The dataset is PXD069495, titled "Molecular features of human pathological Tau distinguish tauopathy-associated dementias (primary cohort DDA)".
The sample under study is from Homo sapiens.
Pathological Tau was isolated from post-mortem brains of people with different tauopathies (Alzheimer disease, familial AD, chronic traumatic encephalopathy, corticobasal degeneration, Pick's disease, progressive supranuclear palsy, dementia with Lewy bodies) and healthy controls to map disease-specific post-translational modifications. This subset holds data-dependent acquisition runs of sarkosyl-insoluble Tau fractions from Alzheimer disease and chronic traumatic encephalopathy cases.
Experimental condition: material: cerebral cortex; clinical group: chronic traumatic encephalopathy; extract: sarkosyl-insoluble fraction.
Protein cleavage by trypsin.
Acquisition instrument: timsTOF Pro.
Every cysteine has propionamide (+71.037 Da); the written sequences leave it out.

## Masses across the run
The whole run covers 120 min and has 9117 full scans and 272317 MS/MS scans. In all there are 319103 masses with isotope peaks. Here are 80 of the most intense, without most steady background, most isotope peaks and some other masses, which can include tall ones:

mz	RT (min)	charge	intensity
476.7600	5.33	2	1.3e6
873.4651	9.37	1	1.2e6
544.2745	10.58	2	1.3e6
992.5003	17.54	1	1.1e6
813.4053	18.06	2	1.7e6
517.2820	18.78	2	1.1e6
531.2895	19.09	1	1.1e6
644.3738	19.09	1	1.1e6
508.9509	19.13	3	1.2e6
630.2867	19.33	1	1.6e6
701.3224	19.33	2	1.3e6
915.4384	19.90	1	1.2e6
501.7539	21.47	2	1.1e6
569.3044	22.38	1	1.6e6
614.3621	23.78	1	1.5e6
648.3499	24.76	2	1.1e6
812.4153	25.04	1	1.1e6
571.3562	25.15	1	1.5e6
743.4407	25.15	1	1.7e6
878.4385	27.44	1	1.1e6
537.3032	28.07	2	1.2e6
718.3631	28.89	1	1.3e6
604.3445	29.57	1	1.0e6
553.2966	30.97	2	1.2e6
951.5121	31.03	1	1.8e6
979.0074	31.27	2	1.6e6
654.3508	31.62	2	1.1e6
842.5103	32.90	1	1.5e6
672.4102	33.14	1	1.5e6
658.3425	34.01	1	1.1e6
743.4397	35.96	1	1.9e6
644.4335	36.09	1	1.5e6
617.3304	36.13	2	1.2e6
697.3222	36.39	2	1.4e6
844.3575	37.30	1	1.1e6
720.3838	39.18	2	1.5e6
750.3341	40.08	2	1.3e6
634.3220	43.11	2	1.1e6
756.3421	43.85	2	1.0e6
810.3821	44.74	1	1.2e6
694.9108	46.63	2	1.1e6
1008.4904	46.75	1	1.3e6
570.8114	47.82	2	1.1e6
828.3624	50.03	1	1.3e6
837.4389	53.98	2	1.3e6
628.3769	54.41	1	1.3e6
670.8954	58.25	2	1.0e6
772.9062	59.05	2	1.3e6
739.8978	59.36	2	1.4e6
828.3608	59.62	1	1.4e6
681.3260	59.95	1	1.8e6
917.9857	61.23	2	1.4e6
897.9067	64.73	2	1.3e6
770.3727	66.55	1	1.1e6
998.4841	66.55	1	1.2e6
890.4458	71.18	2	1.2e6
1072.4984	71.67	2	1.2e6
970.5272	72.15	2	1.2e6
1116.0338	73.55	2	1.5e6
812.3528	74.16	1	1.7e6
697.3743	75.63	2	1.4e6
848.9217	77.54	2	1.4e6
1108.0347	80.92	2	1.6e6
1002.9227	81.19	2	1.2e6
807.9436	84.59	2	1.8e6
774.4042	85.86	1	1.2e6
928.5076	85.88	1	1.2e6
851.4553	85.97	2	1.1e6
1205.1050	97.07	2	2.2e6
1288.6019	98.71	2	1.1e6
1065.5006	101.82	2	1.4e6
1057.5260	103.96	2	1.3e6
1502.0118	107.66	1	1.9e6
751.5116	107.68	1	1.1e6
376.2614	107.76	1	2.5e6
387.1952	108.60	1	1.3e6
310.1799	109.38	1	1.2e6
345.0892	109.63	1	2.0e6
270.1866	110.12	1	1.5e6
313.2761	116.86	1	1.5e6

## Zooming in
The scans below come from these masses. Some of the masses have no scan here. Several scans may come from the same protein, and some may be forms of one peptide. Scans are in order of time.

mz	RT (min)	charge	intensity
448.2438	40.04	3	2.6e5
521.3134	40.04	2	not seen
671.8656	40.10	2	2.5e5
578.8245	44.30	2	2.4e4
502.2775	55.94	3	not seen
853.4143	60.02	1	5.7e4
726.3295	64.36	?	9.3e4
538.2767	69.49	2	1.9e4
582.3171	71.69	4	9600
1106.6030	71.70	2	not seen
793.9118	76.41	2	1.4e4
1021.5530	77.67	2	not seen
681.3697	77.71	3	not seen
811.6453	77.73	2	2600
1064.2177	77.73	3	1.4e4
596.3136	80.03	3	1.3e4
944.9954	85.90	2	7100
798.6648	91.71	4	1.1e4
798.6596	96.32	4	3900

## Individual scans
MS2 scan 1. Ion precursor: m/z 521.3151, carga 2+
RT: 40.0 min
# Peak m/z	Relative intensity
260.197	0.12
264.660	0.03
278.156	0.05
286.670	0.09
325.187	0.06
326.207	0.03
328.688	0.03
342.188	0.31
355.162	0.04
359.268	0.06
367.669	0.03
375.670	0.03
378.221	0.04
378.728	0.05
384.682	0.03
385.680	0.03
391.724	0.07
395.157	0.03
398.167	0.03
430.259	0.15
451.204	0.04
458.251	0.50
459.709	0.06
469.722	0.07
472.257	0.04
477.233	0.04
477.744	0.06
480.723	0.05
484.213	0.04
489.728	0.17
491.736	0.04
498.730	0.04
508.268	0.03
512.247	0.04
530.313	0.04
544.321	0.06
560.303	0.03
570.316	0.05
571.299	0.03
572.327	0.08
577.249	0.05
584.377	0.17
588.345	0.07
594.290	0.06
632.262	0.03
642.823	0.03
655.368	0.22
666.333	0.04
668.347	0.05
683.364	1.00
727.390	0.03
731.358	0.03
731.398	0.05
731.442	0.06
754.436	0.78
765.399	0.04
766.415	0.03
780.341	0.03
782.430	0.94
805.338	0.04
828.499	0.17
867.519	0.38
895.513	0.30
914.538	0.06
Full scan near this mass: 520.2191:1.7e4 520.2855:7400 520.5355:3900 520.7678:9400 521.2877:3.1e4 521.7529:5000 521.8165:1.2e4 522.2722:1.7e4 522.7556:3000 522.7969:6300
Annotated peaks: 260.197 -> y2, 278.156 -> b5++, 325.187 -> int. PQV, 342.188 -> b6++, 359.268 -> y3, 391.724 -> b7++, 430.259 -> a4, 458.251 -> b4, 472.257 -> int. FPQV, 584.377 -> y5, 655.368 -> a6, 666.333 -> b6-NH3, 683.364 -> b6, 731.442 -> y6, 754.436 -> a7, 765.399 -> b7-NH3, 782.430 -> b7, 828.499 -> y7, 867.519 -> a8, 895.513 -> b8
Candidates:
#1 GRPFPQVIK - 99%

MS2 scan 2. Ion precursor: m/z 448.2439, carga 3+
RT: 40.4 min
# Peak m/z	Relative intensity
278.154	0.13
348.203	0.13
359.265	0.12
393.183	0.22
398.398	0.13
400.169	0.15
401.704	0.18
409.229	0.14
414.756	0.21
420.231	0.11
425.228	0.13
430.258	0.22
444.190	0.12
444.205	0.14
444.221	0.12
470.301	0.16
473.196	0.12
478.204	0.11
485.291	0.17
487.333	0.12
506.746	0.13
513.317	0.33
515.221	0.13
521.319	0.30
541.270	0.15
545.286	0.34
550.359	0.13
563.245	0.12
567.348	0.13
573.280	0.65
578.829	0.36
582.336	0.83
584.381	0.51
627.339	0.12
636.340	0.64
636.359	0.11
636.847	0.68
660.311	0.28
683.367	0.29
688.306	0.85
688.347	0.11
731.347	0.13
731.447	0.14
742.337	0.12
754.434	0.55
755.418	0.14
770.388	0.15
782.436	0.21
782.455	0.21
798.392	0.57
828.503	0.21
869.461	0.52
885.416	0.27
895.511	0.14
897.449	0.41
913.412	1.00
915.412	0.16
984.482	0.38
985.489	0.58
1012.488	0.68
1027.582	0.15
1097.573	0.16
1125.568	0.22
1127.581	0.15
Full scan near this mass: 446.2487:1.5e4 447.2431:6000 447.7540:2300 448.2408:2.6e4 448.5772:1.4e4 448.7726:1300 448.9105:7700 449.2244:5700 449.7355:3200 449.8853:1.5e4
Compared with scan 1, the neutral mass is about 301.09 Da heavier. The peaks in common include scan 1's y3, y5, y6 and y7.
Annotated peaks: 359.265 -> y3, 414.756 -> y7++, 470.301 -> y4-NH3, 487.333 -> y4, 515.221 -> b5, 521.319 -> y9++, 567.348 -> y5-NH3, 578.829 -> y10++, 584.381 -> y5, 627.339 -> y11-H2O++, 636.340 -> y11++, 636.847 -> y11++ isotope, 731.447 -> y6, 828.503 -> y7
Candidates:
#1 ADDGRPFPQVIK - 99%

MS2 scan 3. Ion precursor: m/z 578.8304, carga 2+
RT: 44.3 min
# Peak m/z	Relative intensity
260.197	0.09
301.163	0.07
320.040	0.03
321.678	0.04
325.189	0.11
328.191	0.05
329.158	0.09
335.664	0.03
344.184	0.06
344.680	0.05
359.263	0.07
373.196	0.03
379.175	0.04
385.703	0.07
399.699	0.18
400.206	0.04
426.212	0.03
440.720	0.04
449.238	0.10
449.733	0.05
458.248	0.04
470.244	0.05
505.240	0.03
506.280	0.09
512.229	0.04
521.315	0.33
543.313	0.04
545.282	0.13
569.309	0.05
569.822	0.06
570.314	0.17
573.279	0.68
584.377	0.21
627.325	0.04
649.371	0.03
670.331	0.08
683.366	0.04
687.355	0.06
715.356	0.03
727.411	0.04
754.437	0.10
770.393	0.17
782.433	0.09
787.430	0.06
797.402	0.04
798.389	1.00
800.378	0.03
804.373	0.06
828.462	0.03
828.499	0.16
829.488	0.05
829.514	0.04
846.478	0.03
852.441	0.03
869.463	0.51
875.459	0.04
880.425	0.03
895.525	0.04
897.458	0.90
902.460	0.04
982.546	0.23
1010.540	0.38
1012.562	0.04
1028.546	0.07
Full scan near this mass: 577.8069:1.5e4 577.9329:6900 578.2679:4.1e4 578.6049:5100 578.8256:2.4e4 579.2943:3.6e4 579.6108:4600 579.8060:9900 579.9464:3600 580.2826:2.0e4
Against scan 1, the neutral mass is about 115.03 Da heavier. The peaks in common include scan 1's y2, y3, y5 and y7. Shifted by that mass, divided by the ion's charge: scan 1's b4 to 573.279 (b5 here), b6 to 798.389 (b7 here), b6++ to 399.699 (b7++ here), b7 to 897.458 (b8 here), b7++ to 449.238 (b8++ here).
Annotated peaks: 260.197 -> y2, 301.163 -> a3, 325.189 -> int. PQV, 329.158 -> b3, 359.263 -> y3, 399.699 -> b7++, 426.212 -> b4, 440.720 -> b8-NH3++, 449.238 -> b8++, 458.248 -> int. GRPF, 470.244 -> int. PFPQ, 521.315 -> y9++, 545.282 -> a5, 569.309 -> int. PFPQV, 569.822 -> precursor-H2O++, 570.314 -> precursor-NH3++, 573.279 -> b5, 584.377 -> y5, 670.331 -> b6, 770.393 -> a7, 798.389 -> b7, 828.499 -> y7, 869.463 -> a8, 880.425 -> b8-NH3, 897.458 -> b8, 982.546 -> a9, 1010.540 -> b9
Candidates:
#1 DGRPFPQVIK - 99%

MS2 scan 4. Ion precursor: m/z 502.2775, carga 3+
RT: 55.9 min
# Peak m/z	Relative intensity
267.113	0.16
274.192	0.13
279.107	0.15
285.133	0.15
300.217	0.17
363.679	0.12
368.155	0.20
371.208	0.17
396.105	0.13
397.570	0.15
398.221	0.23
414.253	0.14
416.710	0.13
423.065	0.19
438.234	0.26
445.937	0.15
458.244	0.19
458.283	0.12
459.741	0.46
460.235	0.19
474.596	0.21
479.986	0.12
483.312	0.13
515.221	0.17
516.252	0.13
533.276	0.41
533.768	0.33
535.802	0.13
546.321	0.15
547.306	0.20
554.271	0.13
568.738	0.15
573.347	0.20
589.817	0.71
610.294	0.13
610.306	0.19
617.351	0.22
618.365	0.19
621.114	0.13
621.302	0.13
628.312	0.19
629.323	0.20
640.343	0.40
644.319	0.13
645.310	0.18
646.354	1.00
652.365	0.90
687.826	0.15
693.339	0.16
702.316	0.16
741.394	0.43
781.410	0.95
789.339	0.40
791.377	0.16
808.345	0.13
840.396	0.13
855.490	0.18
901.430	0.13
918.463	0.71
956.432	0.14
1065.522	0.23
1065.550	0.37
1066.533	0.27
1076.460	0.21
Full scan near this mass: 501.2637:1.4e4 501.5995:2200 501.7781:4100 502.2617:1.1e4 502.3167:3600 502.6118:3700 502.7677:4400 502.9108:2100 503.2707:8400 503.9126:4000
Annotated peaks: 368.155 -> int. HET, 398.221 -> int. LFH, 438.234 -> y3, 459.741 -> y7++, 533.276 -> y8++, 589.817 -> y9++, 646.354 -> y10++, 652.365 -> y5, 781.410 -> y6, 901.430 -> y7-NH3, 918.463 -> y7, 1065.550 -> y8
Candidates:
#1 GGVILFHETLYQK - 99%

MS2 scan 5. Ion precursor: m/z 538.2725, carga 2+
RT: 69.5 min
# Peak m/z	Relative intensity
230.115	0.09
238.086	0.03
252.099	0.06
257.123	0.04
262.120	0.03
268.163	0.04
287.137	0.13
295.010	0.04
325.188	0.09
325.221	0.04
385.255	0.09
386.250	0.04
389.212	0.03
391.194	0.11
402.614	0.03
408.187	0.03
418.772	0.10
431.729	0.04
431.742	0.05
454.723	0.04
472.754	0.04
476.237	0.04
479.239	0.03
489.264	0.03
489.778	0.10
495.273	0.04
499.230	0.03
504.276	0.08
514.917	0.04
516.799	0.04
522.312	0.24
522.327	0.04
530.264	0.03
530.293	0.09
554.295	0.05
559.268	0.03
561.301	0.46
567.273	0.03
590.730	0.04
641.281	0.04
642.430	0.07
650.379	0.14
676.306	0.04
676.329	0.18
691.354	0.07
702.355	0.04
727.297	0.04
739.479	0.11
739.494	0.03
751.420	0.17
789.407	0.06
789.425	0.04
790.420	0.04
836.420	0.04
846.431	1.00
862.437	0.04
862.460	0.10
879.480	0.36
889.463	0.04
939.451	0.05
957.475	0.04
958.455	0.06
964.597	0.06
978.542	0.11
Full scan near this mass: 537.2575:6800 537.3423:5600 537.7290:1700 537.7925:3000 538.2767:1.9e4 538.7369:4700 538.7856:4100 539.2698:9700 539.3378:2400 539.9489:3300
Annotated peaks: 230.115 -> b2, 287.137 -> b3, 391.194 -> y3, 479.239 -> y9-NH3++, 504.276 -> y4, 561.301 -> y5, 676.329 -> y6, 789.407 -> y7, 846.431 -> y8, 957.475 -> y9-NH3
Candidates:
#1 TQGLDGLSER - 99%

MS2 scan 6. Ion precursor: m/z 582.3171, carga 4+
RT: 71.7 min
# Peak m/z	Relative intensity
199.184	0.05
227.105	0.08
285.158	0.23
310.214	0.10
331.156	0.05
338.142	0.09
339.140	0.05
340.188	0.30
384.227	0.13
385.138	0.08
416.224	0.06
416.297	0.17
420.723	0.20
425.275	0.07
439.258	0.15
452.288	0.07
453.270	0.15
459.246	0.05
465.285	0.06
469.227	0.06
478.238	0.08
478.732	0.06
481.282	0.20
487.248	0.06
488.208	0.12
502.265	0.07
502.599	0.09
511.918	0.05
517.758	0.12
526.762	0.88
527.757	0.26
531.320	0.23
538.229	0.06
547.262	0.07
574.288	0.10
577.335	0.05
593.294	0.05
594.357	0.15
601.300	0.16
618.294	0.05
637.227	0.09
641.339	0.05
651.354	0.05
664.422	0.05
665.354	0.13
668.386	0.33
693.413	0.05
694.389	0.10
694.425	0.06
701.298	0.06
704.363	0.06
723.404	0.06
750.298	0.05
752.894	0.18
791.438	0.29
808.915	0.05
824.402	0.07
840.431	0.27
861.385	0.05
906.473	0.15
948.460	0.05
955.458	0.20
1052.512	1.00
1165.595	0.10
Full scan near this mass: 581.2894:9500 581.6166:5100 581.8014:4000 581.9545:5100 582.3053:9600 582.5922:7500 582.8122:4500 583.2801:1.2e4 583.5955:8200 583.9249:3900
Annotated peaks: 227.105 -> int. EP, 285.158 -> b3, 310.214 -> int. IVP, 340.188 -> int. PEI, 384.227 -> b4, 385.138 -> int. PDGD, 416.297 -> y3, 420.723 -> y7++, 439.258 -> int. PIVE, 453.270 -> int. PEIL, 469.227 -> y8-H2O++, 478.238 -> y8++, 481.282 -> b5, 502.265 -> y13+++, 502.599 -> y13+++ isotope, 517.758 -> y9-H2O++, 526.762 -> y9++, 531.320 -> y4, 574.288 -> y10-H2O++, 577.335 -> b6-NH3, 594.357 -> b6, 637.227 -> int. PDGDHD, 651.354 -> y5-NH3, 665.354 -> int. PIVEPE, 668.386 -> y5, 704.363 -> y12++, 752.894 -> y13++, 808.915 -> y14-NH3++, 840.431 -> y7, 955.458 -> y8, 1052.512 -> y9, 1165.595 -> y10
Candidates:
#1 NGIVPIVEPEILPDGDHDLKR - 99%

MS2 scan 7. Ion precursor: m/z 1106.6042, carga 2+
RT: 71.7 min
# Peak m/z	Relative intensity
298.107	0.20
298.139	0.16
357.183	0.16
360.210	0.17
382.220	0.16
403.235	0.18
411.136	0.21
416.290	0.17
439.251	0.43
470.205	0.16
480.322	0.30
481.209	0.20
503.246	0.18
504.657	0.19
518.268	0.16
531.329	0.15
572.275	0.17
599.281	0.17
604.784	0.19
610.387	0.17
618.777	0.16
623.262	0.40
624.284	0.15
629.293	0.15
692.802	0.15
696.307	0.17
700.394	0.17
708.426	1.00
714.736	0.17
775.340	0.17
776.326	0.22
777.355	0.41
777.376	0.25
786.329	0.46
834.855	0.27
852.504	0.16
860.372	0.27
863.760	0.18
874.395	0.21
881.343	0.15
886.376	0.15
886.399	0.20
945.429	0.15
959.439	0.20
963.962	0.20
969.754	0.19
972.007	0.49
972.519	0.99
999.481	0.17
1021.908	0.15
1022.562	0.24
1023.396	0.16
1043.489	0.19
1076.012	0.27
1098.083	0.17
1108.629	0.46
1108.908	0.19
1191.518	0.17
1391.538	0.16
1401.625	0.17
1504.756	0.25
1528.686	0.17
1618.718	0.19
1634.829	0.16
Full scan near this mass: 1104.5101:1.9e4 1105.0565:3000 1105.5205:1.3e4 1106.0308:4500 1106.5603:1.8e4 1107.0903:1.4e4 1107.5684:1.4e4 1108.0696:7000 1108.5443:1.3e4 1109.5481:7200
Annotated peaks: -
Candidates: unassigned

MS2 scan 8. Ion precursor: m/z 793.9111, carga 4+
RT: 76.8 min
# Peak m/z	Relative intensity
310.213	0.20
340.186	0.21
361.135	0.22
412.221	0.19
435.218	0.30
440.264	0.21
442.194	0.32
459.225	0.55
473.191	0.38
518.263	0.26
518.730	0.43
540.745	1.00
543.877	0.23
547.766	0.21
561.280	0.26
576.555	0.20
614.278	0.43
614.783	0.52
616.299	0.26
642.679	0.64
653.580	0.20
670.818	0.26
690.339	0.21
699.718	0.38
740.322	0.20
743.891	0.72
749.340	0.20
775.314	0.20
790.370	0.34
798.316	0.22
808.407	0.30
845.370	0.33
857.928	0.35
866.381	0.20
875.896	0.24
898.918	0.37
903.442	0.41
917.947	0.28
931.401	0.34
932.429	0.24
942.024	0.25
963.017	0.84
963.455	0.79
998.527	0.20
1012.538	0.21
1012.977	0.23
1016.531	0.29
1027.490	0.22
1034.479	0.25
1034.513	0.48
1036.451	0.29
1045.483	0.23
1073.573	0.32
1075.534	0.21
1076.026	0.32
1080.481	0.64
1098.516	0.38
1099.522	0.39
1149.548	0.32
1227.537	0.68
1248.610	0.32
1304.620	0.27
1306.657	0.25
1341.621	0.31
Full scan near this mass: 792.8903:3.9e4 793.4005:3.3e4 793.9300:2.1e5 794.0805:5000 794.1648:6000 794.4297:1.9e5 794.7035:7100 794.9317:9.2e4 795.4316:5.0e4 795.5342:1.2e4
Annotated peaks: 435.218 -> b4, 743.891 -> y13++, 808.407 -> y14++, 857.928 -> y15++, 963.017 -> y17++, 1012.538 -> y18++, 1034.513 -> y9, 1036.451 -> b9, 1149.548 -> b10, 1248.610 -> b11
Candidates:
#1 YASICQQNGIVPIVEPEILPD(-h2o)GDHDLKR - 10%
#2 YASICQQNGIVPIVEPEILPDGDHD(-h2o)LKR - 10%
#3 YASICQQNGIVPIVEPEILPDGD(-h2o)HDLKR - 10%

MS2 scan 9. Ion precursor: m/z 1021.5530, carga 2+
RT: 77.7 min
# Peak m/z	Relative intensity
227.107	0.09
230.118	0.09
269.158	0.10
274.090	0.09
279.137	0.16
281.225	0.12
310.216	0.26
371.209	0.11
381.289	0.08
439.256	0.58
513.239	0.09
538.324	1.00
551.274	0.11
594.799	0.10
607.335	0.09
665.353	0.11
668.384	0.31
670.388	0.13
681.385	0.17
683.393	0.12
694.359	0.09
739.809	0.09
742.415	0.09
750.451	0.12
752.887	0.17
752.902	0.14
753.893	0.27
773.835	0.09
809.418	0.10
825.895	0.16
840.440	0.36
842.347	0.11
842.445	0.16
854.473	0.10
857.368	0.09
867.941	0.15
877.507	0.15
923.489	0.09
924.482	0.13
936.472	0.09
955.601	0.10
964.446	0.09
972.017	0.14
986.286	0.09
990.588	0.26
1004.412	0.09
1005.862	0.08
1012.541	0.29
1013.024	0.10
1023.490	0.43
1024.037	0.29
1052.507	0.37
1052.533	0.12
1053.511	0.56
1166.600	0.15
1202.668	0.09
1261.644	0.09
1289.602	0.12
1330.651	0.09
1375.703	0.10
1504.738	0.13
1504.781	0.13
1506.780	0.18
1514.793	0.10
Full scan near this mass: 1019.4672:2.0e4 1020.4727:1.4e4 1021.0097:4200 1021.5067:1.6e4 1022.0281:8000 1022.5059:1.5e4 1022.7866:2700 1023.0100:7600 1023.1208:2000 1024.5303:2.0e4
Against scan 6, this peptide measures about 284.15 Da lighter. Recurring here: scan 6's y5, y7, y9 and y13++. Moved by the same mass: that scan's b6 to 310.216 (b3 here).
Annotated peaks: 310.216 -> b3, 439.256 -> int. PIVE, 538.324 -> b5, 665.353 -> int. PIVEPE, 668.384 -> y5, 752.887 -> y13++, 840.440 -> y7, 877.507 -> b8, 923.489 -> y16++, 972.017 -> y17++, 990.588 -> b9, 1012.541 -> precursor-H2O++, 1052.507 -> y9, 1202.668 -> b11, 1261.644 -> y11-NH3, 1504.781 -> y13
Candidates:
#1 VPIVEPEILPDGDHDLKR - 85%

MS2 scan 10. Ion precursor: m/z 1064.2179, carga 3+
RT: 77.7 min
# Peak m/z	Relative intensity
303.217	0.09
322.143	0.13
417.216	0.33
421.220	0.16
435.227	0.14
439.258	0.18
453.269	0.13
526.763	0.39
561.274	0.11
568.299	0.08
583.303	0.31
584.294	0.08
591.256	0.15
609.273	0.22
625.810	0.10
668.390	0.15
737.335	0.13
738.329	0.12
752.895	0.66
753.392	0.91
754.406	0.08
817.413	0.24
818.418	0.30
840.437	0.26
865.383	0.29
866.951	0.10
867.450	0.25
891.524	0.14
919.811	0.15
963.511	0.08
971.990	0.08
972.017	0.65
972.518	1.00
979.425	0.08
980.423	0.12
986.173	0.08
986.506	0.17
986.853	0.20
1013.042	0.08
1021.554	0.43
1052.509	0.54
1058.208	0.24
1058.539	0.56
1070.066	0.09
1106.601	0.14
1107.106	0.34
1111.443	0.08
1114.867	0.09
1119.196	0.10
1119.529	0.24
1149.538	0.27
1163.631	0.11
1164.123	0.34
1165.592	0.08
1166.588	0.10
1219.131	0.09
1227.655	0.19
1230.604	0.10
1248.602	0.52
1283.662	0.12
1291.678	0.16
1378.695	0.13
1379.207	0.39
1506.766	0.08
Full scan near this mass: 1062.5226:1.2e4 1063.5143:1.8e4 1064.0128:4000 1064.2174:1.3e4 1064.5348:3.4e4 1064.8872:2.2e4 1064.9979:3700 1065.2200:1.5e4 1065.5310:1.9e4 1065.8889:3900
Against scan 6, the neutral mass is about 864.39 Da heavier. Shared peaks include scan 6's y5, y7, y9, y9++, y10 and y13++. Moved by the same mass: scan 6's b3 to 1149.538 (b10 here), b4 to 1248.602 (b11 here).
Annotated peaks: 303.217 -> y2, 322.143 -> b3, 417.216 -> b4-H2O, 435.227 -> b4, 439.258 -> int. PIVE, 453.269 -> int. PEIL, 526.763 -> y9++, 583.303 -> y10++, 591.256 -> b5-H2O, 609.273 -> b5, 668.390 -> y5, 737.335 -> b6, 752.895 -> y13++, 753.392 -> y13++ isotope, 817.413 -> y14++, 840.437 -> y7, 865.383 -> b7, 866.951 -> y15++, 963.511 -> y17-NH3++, 972.017 -> y17++, 972.518 -> y17++ isotope, 979.425 -> b8, 1013.042 -> y18-NH3++, 1021.554 -> y18++, 1052.509 -> y9, 1058.208 -> precursor-H2O+++, 1058.539 -> precursor-NH3+++, 1106.601 -> y20++, 1107.106 -> y20++ isotope, 1149.538 -> b10, 1163.631 -> y21++, 1165.592 -> y10, 1166.588 -> y10 isotope, 1219.131 -> y22-NH3++, 1227.655 -> y22++, 1230.604 -> b11-H2O, 1248.602 -> b11, 1291.678 -> y23++, 1378.695 -> y24++, 1379.207 -> y24++ isotope
Candidates:
#1 YASICQQNGIVPIVEPEILPDGDHDLKR - 99%

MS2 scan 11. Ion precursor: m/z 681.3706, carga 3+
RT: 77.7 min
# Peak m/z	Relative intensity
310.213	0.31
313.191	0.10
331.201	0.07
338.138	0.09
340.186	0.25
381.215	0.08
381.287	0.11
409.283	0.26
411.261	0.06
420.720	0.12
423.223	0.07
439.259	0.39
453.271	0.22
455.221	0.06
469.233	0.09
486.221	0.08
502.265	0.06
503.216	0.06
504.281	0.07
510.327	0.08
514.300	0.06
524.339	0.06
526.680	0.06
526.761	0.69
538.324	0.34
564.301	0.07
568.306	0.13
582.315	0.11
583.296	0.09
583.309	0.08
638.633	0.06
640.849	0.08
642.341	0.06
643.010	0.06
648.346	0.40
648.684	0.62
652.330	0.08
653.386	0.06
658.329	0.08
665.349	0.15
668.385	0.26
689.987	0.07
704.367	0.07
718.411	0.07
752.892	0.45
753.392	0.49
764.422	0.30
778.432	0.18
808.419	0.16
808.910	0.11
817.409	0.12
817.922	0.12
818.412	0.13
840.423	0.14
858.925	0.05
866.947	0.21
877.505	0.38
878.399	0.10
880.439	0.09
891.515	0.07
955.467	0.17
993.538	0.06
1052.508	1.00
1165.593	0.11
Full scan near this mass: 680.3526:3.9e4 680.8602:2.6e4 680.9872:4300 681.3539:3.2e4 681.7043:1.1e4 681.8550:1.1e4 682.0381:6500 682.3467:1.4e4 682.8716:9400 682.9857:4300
Same neutral mass as scan 9, at another charge and at about the same time. The peaks in common include that scan's b3, b5, b8, y5, y7, y9 and y13++.
Annotated peaks: 310.213 -> b3, 340.186 -> int. PEI, 381.287 -> a4, 409.283 -> b4, 420.720 -> y7++, 453.271 -> int. PEIL, 469.233 -> y8-H2O++, 510.327 -> a5, 514.300 -> y4-NH3, 526.761 -> y9++, 538.324 -> b5, 583.296 -> y10++, 648.346 -> y17+++, 648.684 -> y17+++ isotope, 665.349 -> int. PIVEPE, 668.385 -> y5, 704.367 -> y12++, 752.892 -> y13++, 753.392 -> y13++ isotope, 764.422 -> b7, 808.419 -> y14-H2O++, 808.910 -> y14-NH3++, 817.409 -> y14++, 840.423 -> y7, 866.947 -> y15++, 877.505 -> b8, 955.467 -> y8, 1052.508 -> y9, 1165.593 -> y10
Candidates:
#1 VPIVEPEILPDGDHDLKR - 99%

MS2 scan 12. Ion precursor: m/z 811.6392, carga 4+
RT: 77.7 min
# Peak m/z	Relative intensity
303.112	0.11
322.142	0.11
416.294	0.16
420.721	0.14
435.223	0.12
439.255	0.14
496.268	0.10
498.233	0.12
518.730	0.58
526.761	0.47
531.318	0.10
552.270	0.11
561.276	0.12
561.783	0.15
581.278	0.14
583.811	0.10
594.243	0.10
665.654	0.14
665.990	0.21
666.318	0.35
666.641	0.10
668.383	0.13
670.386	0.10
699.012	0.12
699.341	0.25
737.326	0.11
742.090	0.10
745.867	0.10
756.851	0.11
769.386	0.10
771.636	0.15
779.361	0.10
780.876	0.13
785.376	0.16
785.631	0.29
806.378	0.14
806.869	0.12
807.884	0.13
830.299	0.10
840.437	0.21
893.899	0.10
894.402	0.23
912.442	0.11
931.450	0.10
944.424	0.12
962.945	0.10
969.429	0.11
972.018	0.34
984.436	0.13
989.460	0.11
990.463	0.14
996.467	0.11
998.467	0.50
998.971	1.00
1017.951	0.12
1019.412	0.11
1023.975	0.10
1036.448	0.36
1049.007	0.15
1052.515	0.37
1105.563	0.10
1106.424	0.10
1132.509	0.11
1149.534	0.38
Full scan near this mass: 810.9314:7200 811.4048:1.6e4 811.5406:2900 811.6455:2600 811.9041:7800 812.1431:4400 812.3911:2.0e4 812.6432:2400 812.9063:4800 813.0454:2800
Annotated peaks: 322.142 -> b3, 416.294 -> y3, 420.721 -> y7++, 435.223 -> b4, 439.255 -> int. PIVE, 526.761 -> y9++, 531.318 -> y4, 665.990 -> y17+++, 666.318 -> y17+++ isotope, 668.383 -> y5, 699.012 -> y18+++, 699.341 -> y18+++ isotope, 737.326 -> b6, 779.361 -> y13++, 840.437 -> y7, 989.460 -> y17-H2O++, 998.467 -> y17++, 998.971 -> y17++ isotope, 1019.412 -> b9-NH3, 1036.448 -> b9, 1052.515 -> y9, 1132.509 -> b10-NH3, 1149.534 -> b10
Candidates:
#1 YASICQQNGIVPIVEPEILPDGDHDLKR plus an iron(III) ion in place of three protons (+52.911 Da), site not determined - 40%

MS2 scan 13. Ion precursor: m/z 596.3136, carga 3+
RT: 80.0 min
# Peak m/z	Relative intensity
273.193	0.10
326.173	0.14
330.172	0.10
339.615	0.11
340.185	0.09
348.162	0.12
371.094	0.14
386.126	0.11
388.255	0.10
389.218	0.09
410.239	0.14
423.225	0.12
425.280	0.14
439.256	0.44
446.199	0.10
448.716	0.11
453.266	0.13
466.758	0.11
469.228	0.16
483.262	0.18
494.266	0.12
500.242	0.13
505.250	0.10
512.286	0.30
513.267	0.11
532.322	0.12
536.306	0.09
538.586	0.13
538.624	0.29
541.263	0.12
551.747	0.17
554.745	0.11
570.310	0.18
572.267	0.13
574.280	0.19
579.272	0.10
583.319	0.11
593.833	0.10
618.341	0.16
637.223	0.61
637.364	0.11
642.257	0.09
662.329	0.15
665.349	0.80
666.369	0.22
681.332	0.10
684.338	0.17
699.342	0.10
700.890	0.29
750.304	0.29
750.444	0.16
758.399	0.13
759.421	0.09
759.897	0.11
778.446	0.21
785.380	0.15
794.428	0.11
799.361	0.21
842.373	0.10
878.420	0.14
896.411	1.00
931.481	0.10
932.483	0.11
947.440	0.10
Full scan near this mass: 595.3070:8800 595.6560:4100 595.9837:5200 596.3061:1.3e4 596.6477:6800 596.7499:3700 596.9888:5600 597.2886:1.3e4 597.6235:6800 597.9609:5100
Annotated peaks: 326.173 -> int. VEP, 340.185 -> int. PEI, 439.256 -> b4, 448.716 -> y8++, 469.228 -> int. EPEI, 494.266 -> y4-H2O, 505.250 -> y9++, 512.286 -> y4, 536.306 -> b5, 637.223 -> int. PDGDHD, 665.349 -> b6, 684.338 -> y6, 750.444 -> a7, 778.446 -> b7, 799.361 -> y7, 896.411 -> y8
Candidates:
#1 PIVEPEILPDGDHDLK - 99%

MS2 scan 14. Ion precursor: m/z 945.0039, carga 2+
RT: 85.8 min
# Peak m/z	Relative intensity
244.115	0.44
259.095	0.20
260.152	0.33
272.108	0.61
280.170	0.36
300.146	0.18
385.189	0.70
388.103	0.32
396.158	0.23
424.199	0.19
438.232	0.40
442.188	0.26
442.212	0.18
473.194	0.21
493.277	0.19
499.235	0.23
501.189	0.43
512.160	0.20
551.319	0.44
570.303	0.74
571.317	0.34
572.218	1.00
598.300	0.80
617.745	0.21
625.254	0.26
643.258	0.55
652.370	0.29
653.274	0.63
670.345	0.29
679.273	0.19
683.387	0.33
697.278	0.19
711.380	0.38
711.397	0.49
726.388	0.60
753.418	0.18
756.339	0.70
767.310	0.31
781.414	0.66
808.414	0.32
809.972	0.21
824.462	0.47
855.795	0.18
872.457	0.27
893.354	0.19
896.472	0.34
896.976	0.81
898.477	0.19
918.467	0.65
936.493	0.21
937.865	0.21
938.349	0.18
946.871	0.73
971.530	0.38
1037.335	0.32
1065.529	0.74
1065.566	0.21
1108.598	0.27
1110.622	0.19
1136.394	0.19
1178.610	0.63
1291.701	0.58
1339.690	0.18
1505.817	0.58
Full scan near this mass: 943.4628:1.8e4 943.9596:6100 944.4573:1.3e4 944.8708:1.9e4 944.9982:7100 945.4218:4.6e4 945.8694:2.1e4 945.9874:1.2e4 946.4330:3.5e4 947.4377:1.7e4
Against scan 4, the neutral mass is about 384.18 Da heavier. Shared peaks include scan 4's y3, y5, y6, y7 and y8.
Annotated peaks: 244.115 -> a2, 272.108 -> b2, 385.189 -> b3, 424.199 -> b4-H2O, 438.232 -> y3, 442.212 -> b4, 499.235 -> b5, 551.319 -> y4, 570.303 -> a6, 598.300 -> b6, 652.370 -> y5, 683.387 -> a7, 711.380 -> b7, 726.388 -> b13++, 781.414 -> y6, 824.462 -> b8, 896.472 -> y15++, 918.467 -> y7, 936.493 -> precursor-NH3++, 971.530 -> b9, 1065.529 -> y8, 1108.598 -> b10, 1178.610 -> y9, 1291.701 -> y10
Candidates:
#1 PCIGGVILFHETLYQK - 99%

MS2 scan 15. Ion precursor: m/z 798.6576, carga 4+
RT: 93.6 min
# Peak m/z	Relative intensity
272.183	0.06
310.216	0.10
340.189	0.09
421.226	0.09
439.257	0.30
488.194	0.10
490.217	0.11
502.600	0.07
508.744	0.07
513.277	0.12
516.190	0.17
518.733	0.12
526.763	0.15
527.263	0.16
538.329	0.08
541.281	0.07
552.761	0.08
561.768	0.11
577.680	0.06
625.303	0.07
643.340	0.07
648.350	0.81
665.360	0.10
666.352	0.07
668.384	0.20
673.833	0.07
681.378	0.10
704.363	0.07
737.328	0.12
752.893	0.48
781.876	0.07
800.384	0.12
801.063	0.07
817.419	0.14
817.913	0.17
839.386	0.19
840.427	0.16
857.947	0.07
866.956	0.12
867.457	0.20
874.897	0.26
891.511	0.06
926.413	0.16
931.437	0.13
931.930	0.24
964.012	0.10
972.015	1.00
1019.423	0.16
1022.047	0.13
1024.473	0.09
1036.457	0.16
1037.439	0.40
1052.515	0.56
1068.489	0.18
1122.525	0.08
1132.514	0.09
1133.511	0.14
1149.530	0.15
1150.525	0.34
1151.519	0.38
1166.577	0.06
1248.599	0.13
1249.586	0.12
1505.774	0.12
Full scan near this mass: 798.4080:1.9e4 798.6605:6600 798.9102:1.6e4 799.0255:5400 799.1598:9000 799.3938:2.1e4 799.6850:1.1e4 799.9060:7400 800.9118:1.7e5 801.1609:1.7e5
Against scan 10, this peptide measures about 0.97 Da heavier. The peaks in common include that scan's y5, y7, y9, y9++, y13++, y14++, y15++ and y17++. Shifted by that mass: that scan's b10 to 1150.525, b11 to 1249.586.
Annotated peaks: 310.216 -> int. IVP, 340.189 -> int. PEI, 439.257 -> int. PIVE, 526.763 -> y9++, 527.263 -> y9++ isotope, 648.350 -> y17+++, 668.384 -> y5, 681.378 -> y18+++, 704.363 -> y12++, 737.328 -> b6, 752.893 -> y13++, 817.419 -> y14++, 840.427 -> y7, 857.947 -> y15-H2O++, 866.956 -> y15++, 867.457 -> y15++ isotope, 972.015 -> y17++, 1019.423 -> b9-H2O, 1037.439 -> b9, 1052.515 -> y9, 1122.525 -> a10, 1132.514 -> b10-H2O, 1133.511 -> b10-NH3, 1150.525 -> b10, 1151.519 -> b10 isotope, 1249.586 -> b11, 1505.774 -> y27-H2O++
Candidates:
#1 YASICQQN(deam)GIVPIVEPEILPDGDHDLKR - 70%
#2 YASICQQNGIVPIVEPEILPDGDHDLKR as its M+1 isotope - 10%

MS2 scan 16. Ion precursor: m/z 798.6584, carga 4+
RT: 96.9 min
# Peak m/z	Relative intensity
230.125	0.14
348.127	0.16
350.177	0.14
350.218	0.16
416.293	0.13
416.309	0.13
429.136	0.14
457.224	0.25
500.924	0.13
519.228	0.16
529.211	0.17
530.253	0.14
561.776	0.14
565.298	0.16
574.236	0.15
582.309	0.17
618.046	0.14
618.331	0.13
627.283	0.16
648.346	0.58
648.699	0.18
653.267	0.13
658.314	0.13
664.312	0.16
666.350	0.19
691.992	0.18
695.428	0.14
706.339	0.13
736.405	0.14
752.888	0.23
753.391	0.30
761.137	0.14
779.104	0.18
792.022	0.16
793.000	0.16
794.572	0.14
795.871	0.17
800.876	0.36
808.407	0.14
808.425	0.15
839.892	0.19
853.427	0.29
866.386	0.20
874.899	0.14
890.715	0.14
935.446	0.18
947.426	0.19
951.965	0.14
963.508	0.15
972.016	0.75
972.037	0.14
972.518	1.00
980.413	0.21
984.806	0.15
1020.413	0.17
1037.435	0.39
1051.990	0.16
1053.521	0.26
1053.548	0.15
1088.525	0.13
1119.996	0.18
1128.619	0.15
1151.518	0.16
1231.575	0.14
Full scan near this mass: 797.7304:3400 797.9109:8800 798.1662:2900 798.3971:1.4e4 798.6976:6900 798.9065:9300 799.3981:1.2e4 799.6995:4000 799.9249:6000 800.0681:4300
Annotated peaks: -
Candidates: unassigned

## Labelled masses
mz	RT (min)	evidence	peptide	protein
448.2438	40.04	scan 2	ADDGRPFPQVIK	ALDOA
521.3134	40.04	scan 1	GRPFPQVIK	ALDOA
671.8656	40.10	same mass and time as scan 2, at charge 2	ADDGRPFPQVIK	ALDOA
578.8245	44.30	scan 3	DGRPFPQVIK	ALDOA
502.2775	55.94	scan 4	GGVILFHETLYQK	ALDOA (or a close relative)
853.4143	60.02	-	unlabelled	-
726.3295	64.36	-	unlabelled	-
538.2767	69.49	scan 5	TQGLDGLSER	ALDOA (or a close relative)
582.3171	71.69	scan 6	NGIVPIVEPEILPDGDHDLKR	ALDOA (or a close relative)
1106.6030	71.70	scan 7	unlabelled	-
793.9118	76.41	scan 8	YASICQQNGIVPIVEPEILPD(-h2o)GDHDLKR (only a guess)	ALDOA (or a close relative), if the peptide is right
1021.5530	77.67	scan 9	VPIVEPEILPDGDHDLKR	ALDOA (or a close relative)
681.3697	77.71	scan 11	VPIVEPEILPDGDHDLKR	ALDOA (or a close relative)
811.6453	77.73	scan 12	YASICQQNGIVPIVEPEILPDGDHDLKR with an iron(III) ion in place of three protons (+52.911 Da) (unlocalised) (only a guess)	ALDOA (or a close relative), if the peptide is right
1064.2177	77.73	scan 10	YASICQQNGIVPIVEPEILPDGDHDLKR	ALDOA (or a close relative)
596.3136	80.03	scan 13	PIVEPEILPDGDHDLK	ALDOA (or a close relative)
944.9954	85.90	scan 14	PCIGGVILFHETLYQK	ALDOA
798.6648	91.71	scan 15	YASICQQN(deam)GIVPIVEPEILPDGDHDLKR (uncertain)	ALDOA (or a close relative), if the peptide is right
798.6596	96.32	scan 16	unlabelled	-

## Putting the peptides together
- Scans 1, 2, 3, 4, 5, 6, 9, 10, 11, 13 and 14: 10 peptides of Fructose-bisphosphate aldolase A (ALDOA, P04075). These scans cover residues 72-99, 125-134 and 174-201 of its 364 residues. 6 of the peptides could also come from a close relative. Scans 8, 12 and 15 may belong here too.